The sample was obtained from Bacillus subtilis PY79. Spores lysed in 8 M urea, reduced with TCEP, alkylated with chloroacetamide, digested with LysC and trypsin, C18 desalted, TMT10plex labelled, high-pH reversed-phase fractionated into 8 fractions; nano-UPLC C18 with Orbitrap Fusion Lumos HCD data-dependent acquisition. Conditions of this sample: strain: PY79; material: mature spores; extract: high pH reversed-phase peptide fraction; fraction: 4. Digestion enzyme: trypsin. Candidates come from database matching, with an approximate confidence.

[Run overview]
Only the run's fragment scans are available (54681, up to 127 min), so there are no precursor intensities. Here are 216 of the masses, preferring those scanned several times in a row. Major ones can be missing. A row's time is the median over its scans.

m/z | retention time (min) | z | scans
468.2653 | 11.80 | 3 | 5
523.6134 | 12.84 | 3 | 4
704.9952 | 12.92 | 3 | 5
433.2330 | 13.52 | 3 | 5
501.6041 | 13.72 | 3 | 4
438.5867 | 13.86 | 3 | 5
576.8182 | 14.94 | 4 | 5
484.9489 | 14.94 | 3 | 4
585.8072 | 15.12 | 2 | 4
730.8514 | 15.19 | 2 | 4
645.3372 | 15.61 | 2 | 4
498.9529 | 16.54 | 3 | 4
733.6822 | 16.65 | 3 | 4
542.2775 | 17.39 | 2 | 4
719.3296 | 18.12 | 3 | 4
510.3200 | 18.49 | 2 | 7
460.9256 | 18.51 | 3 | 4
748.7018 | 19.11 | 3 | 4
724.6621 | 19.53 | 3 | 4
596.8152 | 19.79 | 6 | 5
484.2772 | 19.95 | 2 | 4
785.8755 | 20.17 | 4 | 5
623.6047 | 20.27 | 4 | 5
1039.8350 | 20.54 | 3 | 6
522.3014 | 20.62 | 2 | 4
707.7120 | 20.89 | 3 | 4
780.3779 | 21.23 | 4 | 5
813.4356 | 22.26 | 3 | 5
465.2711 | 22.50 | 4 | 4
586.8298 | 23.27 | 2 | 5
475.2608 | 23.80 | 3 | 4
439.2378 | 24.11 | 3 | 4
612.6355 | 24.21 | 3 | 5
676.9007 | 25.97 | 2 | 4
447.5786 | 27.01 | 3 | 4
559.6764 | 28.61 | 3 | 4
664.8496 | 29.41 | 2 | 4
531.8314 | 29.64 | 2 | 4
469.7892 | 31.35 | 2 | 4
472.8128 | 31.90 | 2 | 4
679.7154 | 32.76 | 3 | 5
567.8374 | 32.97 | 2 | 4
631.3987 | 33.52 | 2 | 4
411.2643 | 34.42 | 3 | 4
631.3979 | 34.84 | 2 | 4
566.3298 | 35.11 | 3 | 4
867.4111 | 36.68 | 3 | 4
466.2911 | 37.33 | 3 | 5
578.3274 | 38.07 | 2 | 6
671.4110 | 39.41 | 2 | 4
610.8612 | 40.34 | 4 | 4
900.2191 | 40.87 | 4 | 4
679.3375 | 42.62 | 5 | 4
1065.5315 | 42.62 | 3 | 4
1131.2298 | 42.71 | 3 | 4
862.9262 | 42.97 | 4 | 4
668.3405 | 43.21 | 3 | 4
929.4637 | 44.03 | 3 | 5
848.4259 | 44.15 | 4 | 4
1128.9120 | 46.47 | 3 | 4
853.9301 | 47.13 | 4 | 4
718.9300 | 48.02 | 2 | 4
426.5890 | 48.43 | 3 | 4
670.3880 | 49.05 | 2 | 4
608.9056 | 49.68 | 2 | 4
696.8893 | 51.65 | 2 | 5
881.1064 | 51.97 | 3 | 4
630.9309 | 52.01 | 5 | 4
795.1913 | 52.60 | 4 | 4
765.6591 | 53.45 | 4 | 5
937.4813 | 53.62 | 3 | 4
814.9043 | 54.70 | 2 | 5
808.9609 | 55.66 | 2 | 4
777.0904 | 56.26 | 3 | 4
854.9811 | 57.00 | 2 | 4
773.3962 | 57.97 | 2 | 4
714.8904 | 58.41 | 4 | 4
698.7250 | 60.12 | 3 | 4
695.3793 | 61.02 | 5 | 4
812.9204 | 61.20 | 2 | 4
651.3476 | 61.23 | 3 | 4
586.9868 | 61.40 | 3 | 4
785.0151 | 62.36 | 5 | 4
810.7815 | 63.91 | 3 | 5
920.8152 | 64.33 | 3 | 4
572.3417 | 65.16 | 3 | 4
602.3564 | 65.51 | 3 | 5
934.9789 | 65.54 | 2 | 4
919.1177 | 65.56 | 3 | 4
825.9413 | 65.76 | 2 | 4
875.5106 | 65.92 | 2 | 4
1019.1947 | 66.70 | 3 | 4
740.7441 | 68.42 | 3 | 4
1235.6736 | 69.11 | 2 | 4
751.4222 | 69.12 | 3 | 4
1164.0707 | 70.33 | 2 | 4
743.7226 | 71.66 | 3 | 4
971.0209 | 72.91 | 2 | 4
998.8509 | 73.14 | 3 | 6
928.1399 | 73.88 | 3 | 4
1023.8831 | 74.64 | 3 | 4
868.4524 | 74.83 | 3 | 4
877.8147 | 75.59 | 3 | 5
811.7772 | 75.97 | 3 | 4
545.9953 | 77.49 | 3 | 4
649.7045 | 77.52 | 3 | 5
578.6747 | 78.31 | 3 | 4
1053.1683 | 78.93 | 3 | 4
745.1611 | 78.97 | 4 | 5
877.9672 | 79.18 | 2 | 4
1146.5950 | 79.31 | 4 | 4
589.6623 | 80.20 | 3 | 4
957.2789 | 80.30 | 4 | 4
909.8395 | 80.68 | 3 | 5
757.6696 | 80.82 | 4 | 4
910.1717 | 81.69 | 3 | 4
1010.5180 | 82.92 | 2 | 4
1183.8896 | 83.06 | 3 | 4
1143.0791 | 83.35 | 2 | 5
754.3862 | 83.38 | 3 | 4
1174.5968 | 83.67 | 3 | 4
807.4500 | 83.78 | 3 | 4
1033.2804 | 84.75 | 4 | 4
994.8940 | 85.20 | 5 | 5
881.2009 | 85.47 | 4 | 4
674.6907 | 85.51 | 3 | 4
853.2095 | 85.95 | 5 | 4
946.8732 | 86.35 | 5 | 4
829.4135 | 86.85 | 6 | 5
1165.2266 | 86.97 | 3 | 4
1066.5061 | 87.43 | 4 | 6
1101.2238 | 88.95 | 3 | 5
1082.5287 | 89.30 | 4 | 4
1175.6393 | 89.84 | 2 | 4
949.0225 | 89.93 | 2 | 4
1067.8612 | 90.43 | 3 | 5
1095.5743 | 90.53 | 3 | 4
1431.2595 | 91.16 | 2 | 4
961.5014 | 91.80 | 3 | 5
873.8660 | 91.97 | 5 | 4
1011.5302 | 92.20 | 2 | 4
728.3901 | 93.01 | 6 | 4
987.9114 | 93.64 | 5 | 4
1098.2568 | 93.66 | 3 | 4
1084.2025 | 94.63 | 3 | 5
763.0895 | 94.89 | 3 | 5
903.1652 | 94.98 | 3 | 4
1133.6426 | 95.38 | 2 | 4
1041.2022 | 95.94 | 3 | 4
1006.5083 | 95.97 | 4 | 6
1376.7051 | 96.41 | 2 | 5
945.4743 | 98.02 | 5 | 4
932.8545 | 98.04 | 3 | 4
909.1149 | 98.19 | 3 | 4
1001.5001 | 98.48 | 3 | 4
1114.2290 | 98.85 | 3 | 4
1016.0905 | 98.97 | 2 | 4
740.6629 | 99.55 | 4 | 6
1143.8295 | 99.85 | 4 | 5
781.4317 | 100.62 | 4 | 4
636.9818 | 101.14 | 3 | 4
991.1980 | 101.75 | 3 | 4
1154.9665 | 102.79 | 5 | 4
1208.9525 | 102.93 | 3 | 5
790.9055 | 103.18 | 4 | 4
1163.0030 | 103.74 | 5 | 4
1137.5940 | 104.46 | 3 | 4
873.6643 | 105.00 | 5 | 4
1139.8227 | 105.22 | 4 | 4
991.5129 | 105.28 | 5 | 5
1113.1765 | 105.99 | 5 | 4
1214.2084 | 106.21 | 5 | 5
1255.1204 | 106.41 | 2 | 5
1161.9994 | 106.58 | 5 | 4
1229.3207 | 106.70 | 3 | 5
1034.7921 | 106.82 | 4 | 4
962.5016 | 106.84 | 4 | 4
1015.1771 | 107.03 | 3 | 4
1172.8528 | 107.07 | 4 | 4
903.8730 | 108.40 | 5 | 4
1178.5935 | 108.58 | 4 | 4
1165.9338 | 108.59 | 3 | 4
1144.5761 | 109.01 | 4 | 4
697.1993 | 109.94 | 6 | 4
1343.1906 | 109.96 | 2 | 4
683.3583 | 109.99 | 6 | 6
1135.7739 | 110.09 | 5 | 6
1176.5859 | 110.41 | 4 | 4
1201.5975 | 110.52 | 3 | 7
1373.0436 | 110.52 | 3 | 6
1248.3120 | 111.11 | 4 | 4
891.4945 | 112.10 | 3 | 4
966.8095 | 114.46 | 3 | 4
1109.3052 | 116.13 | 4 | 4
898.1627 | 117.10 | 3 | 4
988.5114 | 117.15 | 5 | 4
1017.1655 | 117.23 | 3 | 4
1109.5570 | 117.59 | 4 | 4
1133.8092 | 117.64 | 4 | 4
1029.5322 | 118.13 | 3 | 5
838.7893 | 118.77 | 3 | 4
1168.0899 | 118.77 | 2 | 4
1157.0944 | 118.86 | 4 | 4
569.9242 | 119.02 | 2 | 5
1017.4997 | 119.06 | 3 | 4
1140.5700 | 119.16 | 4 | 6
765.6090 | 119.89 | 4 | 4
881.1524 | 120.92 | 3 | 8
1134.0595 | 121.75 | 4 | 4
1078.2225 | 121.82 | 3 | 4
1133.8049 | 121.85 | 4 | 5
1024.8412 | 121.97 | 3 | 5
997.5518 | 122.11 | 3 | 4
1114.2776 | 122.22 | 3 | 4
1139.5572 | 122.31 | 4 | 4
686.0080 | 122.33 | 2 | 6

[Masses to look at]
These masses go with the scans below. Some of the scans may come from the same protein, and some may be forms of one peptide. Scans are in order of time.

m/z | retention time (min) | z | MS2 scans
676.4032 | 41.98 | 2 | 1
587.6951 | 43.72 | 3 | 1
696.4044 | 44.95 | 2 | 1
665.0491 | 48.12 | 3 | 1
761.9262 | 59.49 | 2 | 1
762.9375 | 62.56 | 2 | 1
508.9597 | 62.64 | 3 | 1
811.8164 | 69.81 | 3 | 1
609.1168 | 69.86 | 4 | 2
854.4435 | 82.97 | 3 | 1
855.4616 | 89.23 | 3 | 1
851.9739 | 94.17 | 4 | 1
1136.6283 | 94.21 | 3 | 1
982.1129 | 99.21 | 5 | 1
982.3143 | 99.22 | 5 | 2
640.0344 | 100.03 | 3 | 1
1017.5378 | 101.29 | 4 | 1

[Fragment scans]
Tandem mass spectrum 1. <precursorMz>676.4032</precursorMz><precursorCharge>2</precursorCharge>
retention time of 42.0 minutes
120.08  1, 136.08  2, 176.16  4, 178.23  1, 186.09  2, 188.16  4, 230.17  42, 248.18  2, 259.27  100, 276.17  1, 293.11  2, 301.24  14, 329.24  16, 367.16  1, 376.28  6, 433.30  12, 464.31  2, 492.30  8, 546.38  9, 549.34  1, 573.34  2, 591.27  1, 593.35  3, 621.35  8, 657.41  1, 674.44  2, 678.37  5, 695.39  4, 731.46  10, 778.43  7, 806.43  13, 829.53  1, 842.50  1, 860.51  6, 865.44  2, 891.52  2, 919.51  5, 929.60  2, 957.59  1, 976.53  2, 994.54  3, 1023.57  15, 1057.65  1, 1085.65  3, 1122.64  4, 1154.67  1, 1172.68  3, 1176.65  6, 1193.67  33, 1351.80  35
Peak identities: y1 376.28, y2 433.30, y3 546.38, y4 674.44, y5 731.46, y6 860.51, y7 1023.57, b1 329.24, b2 492.30, b3 621.35, b4 678.37, b5 806.43, b6 919.51, b7 976.53, y4-NH3 657.41, y6-H2O 842.50, a1 301.24, a2 464.31, a3 593.35, a5 778.43, a6 891.52, precursor 1351.80, imm Y 136.08, cleaved tag 230.17
Interpretation: (+229.16)-VYEGQLGK(+229.16)
Certainty: almost certain
Next best: none
From: Putative dipeptidase YtjP (ytjP, O34944)

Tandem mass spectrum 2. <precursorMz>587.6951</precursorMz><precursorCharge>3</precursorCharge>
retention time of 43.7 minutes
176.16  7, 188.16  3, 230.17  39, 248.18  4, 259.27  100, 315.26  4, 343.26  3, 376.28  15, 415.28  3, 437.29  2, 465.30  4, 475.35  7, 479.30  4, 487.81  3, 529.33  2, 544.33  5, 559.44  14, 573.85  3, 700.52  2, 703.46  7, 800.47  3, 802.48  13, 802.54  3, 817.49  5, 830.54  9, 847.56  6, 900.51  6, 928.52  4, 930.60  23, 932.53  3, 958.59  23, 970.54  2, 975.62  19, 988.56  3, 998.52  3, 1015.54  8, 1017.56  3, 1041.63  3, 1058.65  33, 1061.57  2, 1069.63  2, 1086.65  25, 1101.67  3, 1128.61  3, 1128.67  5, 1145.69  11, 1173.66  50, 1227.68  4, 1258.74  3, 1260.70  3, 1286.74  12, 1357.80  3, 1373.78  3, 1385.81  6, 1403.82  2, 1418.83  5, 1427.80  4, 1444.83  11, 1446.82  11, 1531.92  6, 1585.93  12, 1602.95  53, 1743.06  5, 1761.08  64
Peak identities: y1 376.28, y2 475.35, y4 703.46, y6 932.53, y7 1061.57, y8 1418.83, b1 343.26, b2 700.52, b3^2+ 415.28, b6 1173.66, b7 1286.74, b8 1385.81, a1 315.26, a7 1258.74, precursor 1761.08, cleaved tag 230.17
Interpretation: (+229.16)-LK(+229.16)ENDDLVK(+229.16)
Certainty: almost certain
Next best: none
From: Spore germination protein A1 (gerAA, P07868)

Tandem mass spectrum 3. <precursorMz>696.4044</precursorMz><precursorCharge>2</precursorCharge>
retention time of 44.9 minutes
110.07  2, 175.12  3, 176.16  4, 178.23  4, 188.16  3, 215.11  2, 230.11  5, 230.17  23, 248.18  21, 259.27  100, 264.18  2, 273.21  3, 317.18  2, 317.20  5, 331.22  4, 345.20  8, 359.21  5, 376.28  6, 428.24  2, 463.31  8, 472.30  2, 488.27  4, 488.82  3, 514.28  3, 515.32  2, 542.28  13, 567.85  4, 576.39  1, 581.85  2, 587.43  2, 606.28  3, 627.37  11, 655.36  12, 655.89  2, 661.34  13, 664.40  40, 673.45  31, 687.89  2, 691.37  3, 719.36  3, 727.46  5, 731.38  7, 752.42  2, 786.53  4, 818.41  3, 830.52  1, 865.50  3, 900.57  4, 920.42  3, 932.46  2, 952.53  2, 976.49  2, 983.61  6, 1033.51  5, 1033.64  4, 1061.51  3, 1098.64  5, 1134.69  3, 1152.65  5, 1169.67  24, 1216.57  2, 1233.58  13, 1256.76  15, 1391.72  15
Peak identities: y1 376.28, y2 463.31, y3 576.39, y4 673.45, y5 786.53, y6 900.57, b1 345.20, b3 606.28, b4 719.36, y7-CH4SO 983.61, b2-CH4SO 428.24, b3-CH4SO 542.28, b4-CH4SO 655.36, b5-CH4SO 752.42, b6-CH4SO 865.50, b7-CH4SO 952.53, a1 317.20, a4 691.37, precursor-CH4SO^2+ 664.40, precursor-NH3^2+ 687.89, cleaved tag 230.17
Interpretation: (+229.16)-DM(+15.99)NLPLSK(+229.16)
Certainty: highly likely
Next best: none
From: Putative dipeptidase YtjP (ytjP, O34944)

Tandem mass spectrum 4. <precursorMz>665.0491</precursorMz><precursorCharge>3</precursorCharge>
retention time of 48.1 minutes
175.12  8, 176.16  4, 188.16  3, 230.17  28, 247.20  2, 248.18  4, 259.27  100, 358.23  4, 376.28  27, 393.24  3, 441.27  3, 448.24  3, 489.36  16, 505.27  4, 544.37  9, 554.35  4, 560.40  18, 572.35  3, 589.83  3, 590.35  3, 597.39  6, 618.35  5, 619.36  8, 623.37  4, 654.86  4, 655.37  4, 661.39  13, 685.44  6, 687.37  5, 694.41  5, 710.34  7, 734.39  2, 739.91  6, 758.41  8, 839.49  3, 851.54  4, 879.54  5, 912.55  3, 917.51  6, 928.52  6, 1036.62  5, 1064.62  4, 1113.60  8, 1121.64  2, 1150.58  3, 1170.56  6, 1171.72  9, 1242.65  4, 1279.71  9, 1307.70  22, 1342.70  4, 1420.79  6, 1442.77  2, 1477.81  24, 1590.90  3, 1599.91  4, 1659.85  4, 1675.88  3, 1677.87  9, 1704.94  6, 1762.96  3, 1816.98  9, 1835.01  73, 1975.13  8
Peak identities: y1 175.12, y5 572.35, y6 685.44, y9 928.52, y11 1113.60, y12 1242.65, y13 1599.91, b1 393.24, b3 879.54, b5 1064.62, b6 1121.64, b7^2+ 589.83, b8 1307.70, b9 1420.79, b10 1477.81, b11 1590.90, b12 1704.94, a3 851.54, a5 1036.62, a8 1279.71, cleaved tag 230.17
Interpretation: (+229.16)-YK(+229.16)EGQGGELGINIR with an M+1 precursor
Certainty: almost certain
Next best: none
From: Putative dipeptidase YtjP (ytjP, O34944)

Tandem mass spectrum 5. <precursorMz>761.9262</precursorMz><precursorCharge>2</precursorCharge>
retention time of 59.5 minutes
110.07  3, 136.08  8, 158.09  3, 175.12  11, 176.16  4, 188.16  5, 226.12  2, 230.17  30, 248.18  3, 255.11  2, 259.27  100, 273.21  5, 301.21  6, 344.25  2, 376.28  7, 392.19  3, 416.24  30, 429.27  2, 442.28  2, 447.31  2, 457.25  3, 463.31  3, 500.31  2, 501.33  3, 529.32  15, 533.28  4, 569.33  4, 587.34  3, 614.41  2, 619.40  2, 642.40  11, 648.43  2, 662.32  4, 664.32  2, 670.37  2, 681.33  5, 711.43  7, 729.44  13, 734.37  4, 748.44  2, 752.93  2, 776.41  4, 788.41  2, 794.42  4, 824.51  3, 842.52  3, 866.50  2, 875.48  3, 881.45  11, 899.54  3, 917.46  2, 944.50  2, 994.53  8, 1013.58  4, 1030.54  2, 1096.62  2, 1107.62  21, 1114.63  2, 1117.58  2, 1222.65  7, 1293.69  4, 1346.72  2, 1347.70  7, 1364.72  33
Peak identities: y1 175.12, y7 681.33, y8 794.42, y9 881.45, y10 994.53, y11 1107.62, y12 1222.65, b1 301.21, b2 416.24, b3 529.32, b4 642.40, b5 729.44, b6 842.52, b7 899.54, b9 1013.58, b10 1114.63, y1-NH3 158.09, y3-NH3 392.19, y8-H2O 776.41, b5-H2O 711.43, b6-H2O 824.51, b10-H2O 1096.62, a1 273.21, a3 501.33, a4 614.41, imm Y 136.08, cleaved tag 230.17
Interpretation: (+229.16)-ADLISIGGGTYAR
Certainty: almost certain
Next best: none
From: Putative dipeptidase YtjP (ytjP, O34944)
Looks chimeric with: (+229.16)-AQASM(+15.99)LTM(+15.99)ASLEMTNPAVR, charge 3, m/z 761.72; its peaks: b2 429.27, y4 442.28, b3 500.31, b4 587.34, b5 734.37, y7 788.41, y8 917.46, y9 1030.54, y10 1117.58

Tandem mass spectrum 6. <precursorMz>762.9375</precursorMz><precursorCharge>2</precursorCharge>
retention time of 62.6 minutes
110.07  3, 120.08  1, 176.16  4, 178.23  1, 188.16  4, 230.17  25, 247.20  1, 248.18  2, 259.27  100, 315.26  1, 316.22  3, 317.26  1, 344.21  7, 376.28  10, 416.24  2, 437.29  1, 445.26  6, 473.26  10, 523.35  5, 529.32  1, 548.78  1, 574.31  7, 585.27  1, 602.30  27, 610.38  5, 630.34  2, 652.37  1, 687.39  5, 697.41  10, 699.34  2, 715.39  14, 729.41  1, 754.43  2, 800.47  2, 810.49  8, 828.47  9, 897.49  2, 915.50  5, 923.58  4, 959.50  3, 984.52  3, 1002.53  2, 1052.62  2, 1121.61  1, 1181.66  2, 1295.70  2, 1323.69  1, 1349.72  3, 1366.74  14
Peak identities: y1 376.28, y2 523.35, y3 610.38, y4 697.41, y5 810.49, y6 923.58, y7 1052.62, y8 1181.66, b1 344.21, b2 473.26, b3 602.30, b4 715.39, b5 828.47, b6 915.50, b7 1002.53, b3-NH3 585.27, b6-H2O 897.49, b7-H2O 984.52, a1 316.22, a2 445.26, a3 574.31, a4 687.39, a5 800.47, precursor-NH3^2+ 754.43, imm F 120.08, cleaved tag 230.17
Interpretation: (+229.16)-NEEILSSFK(+229.16)
Certainty: almost certain
Next best: none
From: Putative dipeptidase YtjP (ytjP, O34944)

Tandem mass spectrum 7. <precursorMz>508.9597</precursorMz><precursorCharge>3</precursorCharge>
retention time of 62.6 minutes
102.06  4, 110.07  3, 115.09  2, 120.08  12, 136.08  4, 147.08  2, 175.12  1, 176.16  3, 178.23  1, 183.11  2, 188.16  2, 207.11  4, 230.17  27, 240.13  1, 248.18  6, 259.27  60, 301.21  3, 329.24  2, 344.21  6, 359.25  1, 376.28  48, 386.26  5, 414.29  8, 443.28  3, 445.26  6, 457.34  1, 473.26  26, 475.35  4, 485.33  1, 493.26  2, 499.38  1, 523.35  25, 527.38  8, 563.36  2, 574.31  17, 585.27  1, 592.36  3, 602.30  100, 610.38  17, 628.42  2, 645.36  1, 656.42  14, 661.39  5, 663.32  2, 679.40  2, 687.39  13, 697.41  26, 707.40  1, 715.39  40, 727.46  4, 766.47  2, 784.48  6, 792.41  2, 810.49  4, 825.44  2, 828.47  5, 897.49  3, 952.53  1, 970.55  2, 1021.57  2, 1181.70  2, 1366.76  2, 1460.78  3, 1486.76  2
The same neutral mass as scan 6, in a different charge state and at about the same time. Recurring here: that scan's b3, b4, b5, y1, y2, y3, y4 and y5.
Peak identities: y1 376.28, y2 523.35, y3 610.38, y4 697.41, y5 810.49, b1 344.21, b2 473.26, b3 602.30, b4 715.39, b5 828.47, y1-NH3 359.25, y3-H2O 592.36, y4-H2O 679.40, b3-NH3 585.27, b6-H2O 897.49, a2 445.26, a3 574.31, a4 687.39, imm E 102.06, imm F 120.08, cleaved tag 230.17
Interpretation: (+229.16)-NEEILSSFK(+229.16)
Certainty: almost certain
Next best: none
From: Putative dipeptidase YtjP (ytjP, O34944)

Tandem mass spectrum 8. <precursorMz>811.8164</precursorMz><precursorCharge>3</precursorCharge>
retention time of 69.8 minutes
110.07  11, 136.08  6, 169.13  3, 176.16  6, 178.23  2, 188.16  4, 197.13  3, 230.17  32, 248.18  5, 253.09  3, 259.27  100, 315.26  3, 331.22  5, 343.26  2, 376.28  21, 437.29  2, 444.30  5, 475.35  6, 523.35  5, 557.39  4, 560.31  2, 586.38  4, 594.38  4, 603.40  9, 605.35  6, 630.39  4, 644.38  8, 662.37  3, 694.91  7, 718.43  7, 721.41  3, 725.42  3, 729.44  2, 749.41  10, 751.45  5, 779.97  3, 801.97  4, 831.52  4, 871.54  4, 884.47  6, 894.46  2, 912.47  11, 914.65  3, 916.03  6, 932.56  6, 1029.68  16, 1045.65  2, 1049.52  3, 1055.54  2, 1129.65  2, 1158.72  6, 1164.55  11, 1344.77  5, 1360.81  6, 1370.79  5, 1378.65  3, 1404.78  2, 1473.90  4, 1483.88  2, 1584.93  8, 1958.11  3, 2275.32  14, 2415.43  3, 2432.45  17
Peak identities: y1 376.28, y2 475.35, y3 603.40, y4 718.43, y5 831.52, y6 932.56, y7 1045.65, y10 1404.78, b1 331.22, b2 444.30, b3 557.39, b4 914.65, b5 1029.68, b6 1158.72, b7^2+ 644.38, b8^2+ 694.91, b9^2+ 751.45, b10^2+ 801.97, b12^2+ 916.03, y3-NH3 586.38, b8-H2O 1370.79, b9-H2O 1483.88, b10-H2O 1584.93, cleaved tag 230.17
Interpretation: (+229.16)-TLIK(+229.16)DEETLTLDQVK(+229.16)
Certainty: almost certain
Next best: none
From: Spore germination protein A1 (gerAA, P07868)

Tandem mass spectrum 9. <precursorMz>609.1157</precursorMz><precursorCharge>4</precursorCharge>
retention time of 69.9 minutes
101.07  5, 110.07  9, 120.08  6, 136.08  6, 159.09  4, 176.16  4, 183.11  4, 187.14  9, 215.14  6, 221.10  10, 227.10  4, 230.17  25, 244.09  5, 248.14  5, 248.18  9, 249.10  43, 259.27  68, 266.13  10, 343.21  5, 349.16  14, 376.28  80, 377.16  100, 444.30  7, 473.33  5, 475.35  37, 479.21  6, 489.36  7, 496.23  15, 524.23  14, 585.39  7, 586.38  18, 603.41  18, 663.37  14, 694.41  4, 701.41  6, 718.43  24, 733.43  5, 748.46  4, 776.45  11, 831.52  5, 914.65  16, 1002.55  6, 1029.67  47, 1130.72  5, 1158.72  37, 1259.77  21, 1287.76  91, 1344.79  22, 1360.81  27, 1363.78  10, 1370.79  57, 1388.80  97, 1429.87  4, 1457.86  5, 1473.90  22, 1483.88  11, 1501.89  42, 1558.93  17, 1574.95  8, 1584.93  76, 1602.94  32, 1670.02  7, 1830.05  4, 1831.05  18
The same neutral mass as scan 8, at another charge and at about the same time. Shared peaks include that scan's b4, b5, b6, y1, y2, y3, y4 and y5.
Peak identities: y1 376.28, y2 475.35, y3 603.41, y4 718.43, y5 831.52, b2 444.30, b4 914.65, b5 1029.67, b6 1158.72, b7 1287.76, b8 1388.80, b9 1501.89, b10 1602.94, b12 1831.05, y3-H2O 585.39, y3-NH3 586.38, y4-NH3 701.41, b8-H2O 1370.79, b9-H2O 1483.88, b10-H2O 1584.93, a6 1130.72, a7 1259.77, a8 1360.81, a9 1473.90, a10 1574.95, int TL-CO 187.14, int TL 215.14, int DQ 244.09, imm Q 101.07, cleaved tag 230.17
Interpretation: (+229.16)-TLIK(+229.16)DEETLTLDQVK(+229.16)
Certainty: almost certain
Next best: none
From: Spore germination protein A1 (gerAA, P07868)

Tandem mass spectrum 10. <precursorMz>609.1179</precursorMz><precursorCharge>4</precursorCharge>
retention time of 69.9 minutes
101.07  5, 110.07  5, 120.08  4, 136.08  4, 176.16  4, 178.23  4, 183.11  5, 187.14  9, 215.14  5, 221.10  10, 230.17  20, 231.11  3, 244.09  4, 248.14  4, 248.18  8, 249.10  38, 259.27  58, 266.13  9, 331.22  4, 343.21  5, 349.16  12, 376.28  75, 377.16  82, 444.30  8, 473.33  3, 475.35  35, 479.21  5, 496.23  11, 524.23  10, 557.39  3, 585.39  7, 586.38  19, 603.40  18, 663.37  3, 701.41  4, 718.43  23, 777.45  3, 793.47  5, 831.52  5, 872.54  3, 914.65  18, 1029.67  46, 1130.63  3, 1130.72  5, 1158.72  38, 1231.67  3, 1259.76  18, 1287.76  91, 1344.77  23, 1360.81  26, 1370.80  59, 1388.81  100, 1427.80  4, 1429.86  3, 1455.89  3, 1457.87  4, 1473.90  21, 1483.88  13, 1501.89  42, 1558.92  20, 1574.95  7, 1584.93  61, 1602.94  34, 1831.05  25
Same precursor as scan 9 and at about the same time. The peaks in common include scan 9's b9, b10, b12, y1, y2, y3, y4 and y5.
Peak identities: y1 376.28, y2 475.35, y3 603.40, y4 718.43, y5 831.52, b1 331.22, b2 444.30, b3 557.39, b4 914.65, b5 1029.67, b6 1158.72, b7 1287.76, b8 1388.81, b9 1501.89, b10 1602.94, b12 1831.05, y3-H2O 585.39, y3-NH3 586.38, y4-NH3 701.41, b8-H2O 1370.80, b9-H2O 1483.88, b10-H2O 1584.93, a6 1130.72, a7 1259.76, a8 1360.81, a9 1473.90, a10 1574.95, int TL-CO 187.14, int TL 215.14, int DQ 244.09, imm Q 101.07, cleaved tag 230.17
Interpretation: (+229.16)-TLIK(+229.16)DEETLTLDQVK(+229.16)
Certainty: almost certain
Next best: none
From: Spore germination protein A1 (gerAA, P07868)

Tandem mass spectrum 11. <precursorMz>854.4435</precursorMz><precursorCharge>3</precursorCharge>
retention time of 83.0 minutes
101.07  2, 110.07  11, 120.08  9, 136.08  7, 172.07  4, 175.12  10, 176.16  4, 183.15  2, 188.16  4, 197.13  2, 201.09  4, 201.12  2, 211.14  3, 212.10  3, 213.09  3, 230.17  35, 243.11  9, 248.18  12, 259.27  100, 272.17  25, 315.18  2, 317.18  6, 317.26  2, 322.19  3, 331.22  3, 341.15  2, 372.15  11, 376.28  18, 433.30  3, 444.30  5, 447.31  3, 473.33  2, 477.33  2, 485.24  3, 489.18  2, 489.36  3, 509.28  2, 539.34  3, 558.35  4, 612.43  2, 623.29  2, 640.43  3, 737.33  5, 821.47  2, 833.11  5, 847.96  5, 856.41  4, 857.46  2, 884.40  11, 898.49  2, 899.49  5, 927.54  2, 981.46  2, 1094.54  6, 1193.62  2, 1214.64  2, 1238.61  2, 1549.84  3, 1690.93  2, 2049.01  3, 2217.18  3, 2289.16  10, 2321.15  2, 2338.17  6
Peak identities: nothing assigned
Interpretation: none found

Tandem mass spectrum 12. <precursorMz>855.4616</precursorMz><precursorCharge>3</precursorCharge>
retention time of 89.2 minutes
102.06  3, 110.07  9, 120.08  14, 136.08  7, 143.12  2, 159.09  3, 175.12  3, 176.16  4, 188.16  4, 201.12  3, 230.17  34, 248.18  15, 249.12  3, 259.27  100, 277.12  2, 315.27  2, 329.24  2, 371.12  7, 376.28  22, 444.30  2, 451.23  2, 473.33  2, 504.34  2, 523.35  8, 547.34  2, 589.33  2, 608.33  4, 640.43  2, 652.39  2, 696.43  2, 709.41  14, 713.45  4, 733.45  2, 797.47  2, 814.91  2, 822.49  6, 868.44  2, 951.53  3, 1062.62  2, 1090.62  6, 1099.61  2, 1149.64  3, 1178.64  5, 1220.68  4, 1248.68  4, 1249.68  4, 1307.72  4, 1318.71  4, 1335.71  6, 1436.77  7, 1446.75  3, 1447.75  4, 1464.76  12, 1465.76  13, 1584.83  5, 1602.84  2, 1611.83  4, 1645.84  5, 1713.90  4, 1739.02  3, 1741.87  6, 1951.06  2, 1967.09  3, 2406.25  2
Peak identities: y1 376.28, y2 523.35, y3 652.39, y4 709.41, y5 822.49, y6 951.53, b1 329.24, b4 713.45, b7 1090.62, b8^2+ 589.33, b9 1248.68, b10 1335.71, b11 1464.76, b12 1611.83, b4-NH3 696.43, b5-NH3 797.47, b11-H2O 1446.75, a7 1062.62, a9 1220.68, a10 1307.72, a11 1436.77, imm E 102.06, imm F 120.08, cleaved tag 230.17, b9 13C 1249.68, b11-H2O 13C 1447.75, b11 13C 1465.76
Interpretation: (+229.16)-VIRDTFESASEFELGEFK(+229.16) with an M+2 precursor
Certainty: almost certain
Next best: none
From: Putative dipeptidase YtjP (ytjP, O34944)

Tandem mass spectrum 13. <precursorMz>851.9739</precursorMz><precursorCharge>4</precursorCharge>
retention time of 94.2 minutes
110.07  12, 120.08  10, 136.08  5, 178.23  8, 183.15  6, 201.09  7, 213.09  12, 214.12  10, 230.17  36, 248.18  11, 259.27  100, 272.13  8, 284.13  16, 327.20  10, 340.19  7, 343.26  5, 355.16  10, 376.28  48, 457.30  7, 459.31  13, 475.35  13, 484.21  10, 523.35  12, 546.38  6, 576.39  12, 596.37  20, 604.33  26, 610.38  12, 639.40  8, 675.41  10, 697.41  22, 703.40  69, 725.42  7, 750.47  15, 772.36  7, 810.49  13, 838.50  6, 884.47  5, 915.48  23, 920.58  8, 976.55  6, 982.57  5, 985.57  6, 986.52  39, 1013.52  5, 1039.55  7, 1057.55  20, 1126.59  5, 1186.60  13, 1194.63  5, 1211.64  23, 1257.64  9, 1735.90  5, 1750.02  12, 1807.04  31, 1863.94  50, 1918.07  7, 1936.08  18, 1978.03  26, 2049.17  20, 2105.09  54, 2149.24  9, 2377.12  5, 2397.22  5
Compared with scan 6, the neutral mass is about 1880.01 Da heavier. Recurring here: scan 6's y1, y2, y3, y4 and y5.
Peak identities: y1 376.28, y2 523.35, y3 610.38, y4 697.41, y5 810.49, y11 1750.02, y12 1807.04, y13 1936.08, y14 2049.17, b1 343.26, b2 457.30, b3 604.33, b4 703.40, b6 915.48, b7 986.52, b8 1057.55, b9 1186.60, b10 1257.64, y13-H2O 1918.07, b4-CH4SO 639.40, b8-H2O 1039.55, a4 675.41, int AE 201.09, int PD 213.09, int AAE 272.13, int PDA 284.13, int PDAA 355.16, int PDAAE 484.21, imm F 120.08, cleaved tag 230.17
Interpretation: (+229.16)-LNM(+15.99)VPDAAEAVIEGPK(+229.16)NEEILSSFK(+229.16)
Certainty: almost certain
Next best: none
From: Putative dipeptidase YtjP (ytjP, O34944)

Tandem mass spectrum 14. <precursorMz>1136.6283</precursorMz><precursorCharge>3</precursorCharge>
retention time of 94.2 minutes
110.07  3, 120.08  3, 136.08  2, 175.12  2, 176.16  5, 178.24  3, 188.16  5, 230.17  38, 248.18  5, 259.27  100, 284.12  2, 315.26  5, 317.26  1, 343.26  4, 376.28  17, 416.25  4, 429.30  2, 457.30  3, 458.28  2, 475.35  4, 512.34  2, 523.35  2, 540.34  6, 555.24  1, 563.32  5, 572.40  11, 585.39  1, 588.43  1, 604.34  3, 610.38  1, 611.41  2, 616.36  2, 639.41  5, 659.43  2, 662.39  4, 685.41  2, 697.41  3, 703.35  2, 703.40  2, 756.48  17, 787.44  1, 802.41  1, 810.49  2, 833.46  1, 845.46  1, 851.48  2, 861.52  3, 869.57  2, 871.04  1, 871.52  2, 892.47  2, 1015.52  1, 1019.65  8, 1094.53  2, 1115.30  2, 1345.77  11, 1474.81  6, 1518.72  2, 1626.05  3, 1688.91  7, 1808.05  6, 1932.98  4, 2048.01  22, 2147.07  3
Peak identities: y1 376.28, y2 523.35, y3 610.38, y4 697.41, y5 810.49, b1 343.26, b2 457.30, b3 604.34, b4 703.40, b3-CH4SO 540.34, b4-CH4SO 639.41, b6-CH4SO 851.48, b15-CH4SO 1688.91, a1 315.26, a2 429.30, imm F 120.08, cleaved tag 230.17
Interpretation: (+229.16)-LNM(+15.99)VPDAAEAVIEGPK(+229.16)NEEILSSFK(+229.16) with an M+3 precursor
Certainty: more likely than not
Next best: (+229.16)-LNM(+15.99)VPDAAEAVIEGPK(+229.16)N(+0.98)EEILSSFK(+229.16) with an M+2 precursor (less likely)
From: Putative dipeptidase YtjP (ytjP, O34944)

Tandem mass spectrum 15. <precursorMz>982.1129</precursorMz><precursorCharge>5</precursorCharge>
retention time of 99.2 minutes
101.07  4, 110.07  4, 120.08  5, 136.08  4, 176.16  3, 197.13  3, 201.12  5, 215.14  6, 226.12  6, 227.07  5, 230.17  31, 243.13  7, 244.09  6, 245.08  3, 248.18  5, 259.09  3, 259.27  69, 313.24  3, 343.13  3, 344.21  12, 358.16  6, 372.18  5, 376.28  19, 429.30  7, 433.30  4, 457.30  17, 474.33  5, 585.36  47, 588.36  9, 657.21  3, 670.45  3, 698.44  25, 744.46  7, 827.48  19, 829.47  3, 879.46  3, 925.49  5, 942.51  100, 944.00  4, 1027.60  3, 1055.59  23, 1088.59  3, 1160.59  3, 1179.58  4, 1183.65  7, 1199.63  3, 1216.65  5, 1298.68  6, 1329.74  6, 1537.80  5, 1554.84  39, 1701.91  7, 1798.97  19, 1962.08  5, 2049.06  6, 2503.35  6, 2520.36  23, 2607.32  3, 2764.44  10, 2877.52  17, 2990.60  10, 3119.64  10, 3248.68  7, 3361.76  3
Peak identities: y1 376.28, y3 588.36, y4 744.46, y7 1088.59, y8 1216.65, y9 1329.74, y11 1554.84, y12 1701.91, y13 1798.97, y15 2049.06, y17 2520.36, y19 2764.44, y20 2877.52, y21 2990.60, y22 3119.64, y23 3248.68, y24 3361.76, b1 344.21, b2 457.30, b3 585.36, b4 698.44, b5 827.48, b6 942.51, b7 1055.59, b8 1183.65, b9 1298.68, y8-NH3 1199.63, y17-NH3 2503.35, b6-NH3 925.49, a2 429.30, a4 670.45, a7 1027.60, int TL-H2O 197.13, int TL 215.14, int PQ 226.12, int ED-H2O 227.07, int LE 243.13, int QD 244.09, int ED 245.08, int EE 259.09, int LED 358.16, int LEE 372.18, imm Q 101.07, imm F 120.08, imm Y 136.08, cleaved tag 230.17
Interpretation: (+229.16)-NIQLEDIQDSGTLEELIEDNK(+229.16)YSPFPQIQNTERPDK(+229.16) with an M+2 precursor
Certainty: almost certain
Next best: none
From: Spore germination protein A1 (gerAA, P07868)

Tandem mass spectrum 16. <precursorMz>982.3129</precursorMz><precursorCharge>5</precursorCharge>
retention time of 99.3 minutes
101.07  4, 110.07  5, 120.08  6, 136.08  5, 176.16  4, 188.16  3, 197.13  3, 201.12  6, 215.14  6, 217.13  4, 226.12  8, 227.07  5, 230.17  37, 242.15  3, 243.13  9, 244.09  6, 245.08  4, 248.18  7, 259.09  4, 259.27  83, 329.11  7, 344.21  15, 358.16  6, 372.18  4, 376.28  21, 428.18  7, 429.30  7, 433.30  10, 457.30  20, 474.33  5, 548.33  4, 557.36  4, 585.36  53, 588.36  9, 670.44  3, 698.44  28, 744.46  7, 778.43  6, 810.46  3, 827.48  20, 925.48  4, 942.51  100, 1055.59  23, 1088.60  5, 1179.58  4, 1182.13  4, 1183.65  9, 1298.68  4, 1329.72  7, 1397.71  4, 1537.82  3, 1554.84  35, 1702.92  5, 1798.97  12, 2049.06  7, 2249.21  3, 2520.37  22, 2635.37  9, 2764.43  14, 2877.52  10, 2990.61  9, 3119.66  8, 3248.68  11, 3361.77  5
Peak identities: y1 376.28, y3 588.36, y4 744.46, y7 1088.60, y9 1329.72, y11 1554.84, y13 1798.97, y15 2049.06, y17 2520.37, y18 2635.37, y19 2764.43, y20 2877.52, y21 2990.61, y22 3119.66, y23 3248.68, y24 3361.77, b1 344.21, b2 457.30, b3 585.36, b4 698.44, b5 827.48, b6 942.51, b7 1055.59, b8 1183.65, b9 1298.68, y11-NH3 1537.82, b5-NH3 810.46, b6-NH3 925.48, a2 429.30, a3 557.36, a4 670.44, int TL-H2O 197.13, int TL 215.14, int PQ 226.12, int ED-H2O 227.07, int IQ 242.15, int LE 243.13, int QD 244.09, int ED 245.08, int EE 259.09, int LED 358.16, int LEE 372.18, imm Q 101.07, imm F 120.08, imm Y 136.08, cleaved tag 230.17
Interpretation: (+229.16)-NIQLEDIQDSGTLEELIEDNK(+229.16)YSPFPQIQNTERPDK(+229.16) with an M+3 precursor
Certainty: almost certain
Next best: none
From: Spore germination protein A1 (gerAA, P07868)

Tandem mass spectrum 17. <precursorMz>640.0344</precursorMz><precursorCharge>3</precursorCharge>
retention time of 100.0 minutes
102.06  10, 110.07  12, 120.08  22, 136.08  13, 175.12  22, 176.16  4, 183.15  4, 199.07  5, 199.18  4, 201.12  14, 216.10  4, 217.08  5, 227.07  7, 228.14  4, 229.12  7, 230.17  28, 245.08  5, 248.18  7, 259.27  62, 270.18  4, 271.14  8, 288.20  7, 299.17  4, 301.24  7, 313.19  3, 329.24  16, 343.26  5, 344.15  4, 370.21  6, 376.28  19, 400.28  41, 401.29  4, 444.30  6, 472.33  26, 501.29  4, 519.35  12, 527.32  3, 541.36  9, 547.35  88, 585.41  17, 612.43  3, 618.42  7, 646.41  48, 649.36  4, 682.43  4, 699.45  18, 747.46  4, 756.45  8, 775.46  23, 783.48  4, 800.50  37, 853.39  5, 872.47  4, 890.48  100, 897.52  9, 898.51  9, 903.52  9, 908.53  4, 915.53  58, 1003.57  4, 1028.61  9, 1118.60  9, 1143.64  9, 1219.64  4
Peak identities: y1 175.12, y2 288.20, y3 401.29, y4 472.33, y5 585.41, y6 699.45, y7 800.50, y8 915.53, y9 1028.61, y10 1143.64, b1 329.24, b2 400.28, b3 547.35, b4 646.41, b5 775.46, b6 890.48, b7 1003.57, b8 1118.60, b9 1219.64, y6-NH3 682.43, y7-NH3 783.48, y8-H2O 897.52, y8-NH3 898.51, b6-H2O 872.47, a1 301.24, a3 519.35, a4 618.42, a5 747.46, int DT-H2O 199.07, int VE-CO 201.12, int TN 216.10, int DT 217.08, int ED-H2O 227.07, int NL 228.14, int VE 229.12, int ED 245.08, int NLA 299.17, int VED 344.15, imm E 102.06, imm F 120.08, cleaved tag 230.17
Interpretation: (+229.16)-VAFVEDIDTNLALIR
Certainty: almost certain
Next best: none
From: Spore germination protein A1 (gerAA, P07868)

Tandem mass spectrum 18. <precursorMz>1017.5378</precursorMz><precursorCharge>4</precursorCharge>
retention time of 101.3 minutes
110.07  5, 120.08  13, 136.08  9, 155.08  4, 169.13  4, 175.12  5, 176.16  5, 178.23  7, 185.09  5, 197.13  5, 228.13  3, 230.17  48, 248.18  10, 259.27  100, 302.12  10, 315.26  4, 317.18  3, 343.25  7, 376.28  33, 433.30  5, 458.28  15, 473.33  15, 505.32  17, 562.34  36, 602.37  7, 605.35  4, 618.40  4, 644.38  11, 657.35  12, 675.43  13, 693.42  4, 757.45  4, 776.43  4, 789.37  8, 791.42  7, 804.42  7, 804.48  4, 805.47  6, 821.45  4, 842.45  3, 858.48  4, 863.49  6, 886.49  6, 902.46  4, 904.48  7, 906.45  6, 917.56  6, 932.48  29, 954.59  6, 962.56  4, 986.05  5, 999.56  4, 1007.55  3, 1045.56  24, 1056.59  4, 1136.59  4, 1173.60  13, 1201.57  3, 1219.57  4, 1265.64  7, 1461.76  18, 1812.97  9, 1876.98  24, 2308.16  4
Peak identities: y1 376.28, y2 505.32, y3 562.34, y4 675.43, y6 917.56, b1 343.25, b2 458.28, b4 644.38, b5 791.42, b6 906.45, b14 1876.98, b6-CH4SO 842.45, b9-H2O 1219.57, b14-CH4SO 1812.97, a1 315.26, imm F 120.08, cleaved tag 230.17
Interpretation: (+229.16)-IN(+0.98)SVM(+15.99)DETTAGPGK(+229.16)PFGEGVN(+0.98)ASLTSLLELGEK(+229.16)
Certainty: more likely than not
Next best: (+229.16)-IN(+0.98)SVM(+15.99)DETTAGPGK(+229.16)PFGEGVNASLTSLLELGEK(+229.16) with an M+1 precursor (less likely)
From: Putative dipeptidase YtjP (ytjP, O34944)

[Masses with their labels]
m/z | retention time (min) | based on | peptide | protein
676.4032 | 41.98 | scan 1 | (+229.16)-VYEGQLGK(+229.16) | ytjP
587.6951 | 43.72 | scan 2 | (+229.16)-LK(+229.16)ENDDLVK(+229.16) | gerAA
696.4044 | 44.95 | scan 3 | (+229.16)-DM(+15.99)NLPLSK(+229.16) | ytjP
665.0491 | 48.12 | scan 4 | (+229.16)-YK(+229.16)EGQGGELGINIR with an M+1 precursor | ytjP
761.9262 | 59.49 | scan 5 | (+229.16)-ADLISIGGGTYAR | ytjP
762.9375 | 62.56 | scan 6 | (+229.16)-NEEILSSFK(+229.16) | ytjP
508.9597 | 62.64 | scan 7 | (+229.16)-NEEILSSFK(+229.16) | ytjP
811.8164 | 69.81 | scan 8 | (+229.16)-TLIK(+229.16)DEETLTLDQVK(+229.16) | gerAA
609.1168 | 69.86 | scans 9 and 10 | (+229.16)-TLIK(+229.16)DEETLTLDQVK(+229.16) | gerAA
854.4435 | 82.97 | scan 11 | no label | -
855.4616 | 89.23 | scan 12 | (+229.16)-VIRDTFESASEFELGEFK(+229.16) with an M+2 precursor | ytjP
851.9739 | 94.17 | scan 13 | (+229.16)-LNM(+15.99)VPDAAEAVIEGPK(+229.16)NEEILSSFK(+229.16) | ytjP
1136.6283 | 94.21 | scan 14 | (+229.16)-LNM(+15.99)VPDAAEAVIEGPK(+229.16)NEEILSSFK(+229.16) with an M+3 precursor (uncertain) | ytjP
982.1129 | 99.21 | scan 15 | (+229.16)-NIQLEDIQDSGTLEELIEDNK(+229.16)YSPFPQIQNTERPDK(+229.16) with an M+2 precursor | gerAA
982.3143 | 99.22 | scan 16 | (+229.16)-NIQLEDIQDSGTLEELIEDNK(+229.16)YSPFPQIQNTERPDK(+229.16) with an M+3 precursor | gerAA
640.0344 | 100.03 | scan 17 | (+229.16)-VAFVEDIDTNLALIR | gerAA
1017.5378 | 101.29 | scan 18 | (+229.16)-IN(+0.98)SVM(+15.99)DETTAGPGK(+229.16)PFGEGVN(+0.98)ASLTSLLELGEK(+229.16) (uncertain) | ytjP

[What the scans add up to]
- Scans 1, 3, 4, 5, 6, 7, 12, 13, 14 and 18: 8 peptides of Putative dipeptidase YtjP (ytjP, O34944). These scans cover residues 24-56, 133-140, 215-239, 336-349, 358-375, 395-402 and 404-416 of its 463 residues.
- Scans 2, 8, 9, 10, 15, 16 and 17: 4 peptides of Spore germination protein A1 (gerAA, P07868). These scans cover residues 21-29, 60-74, 137-151 and 197-232 of its 482 residues.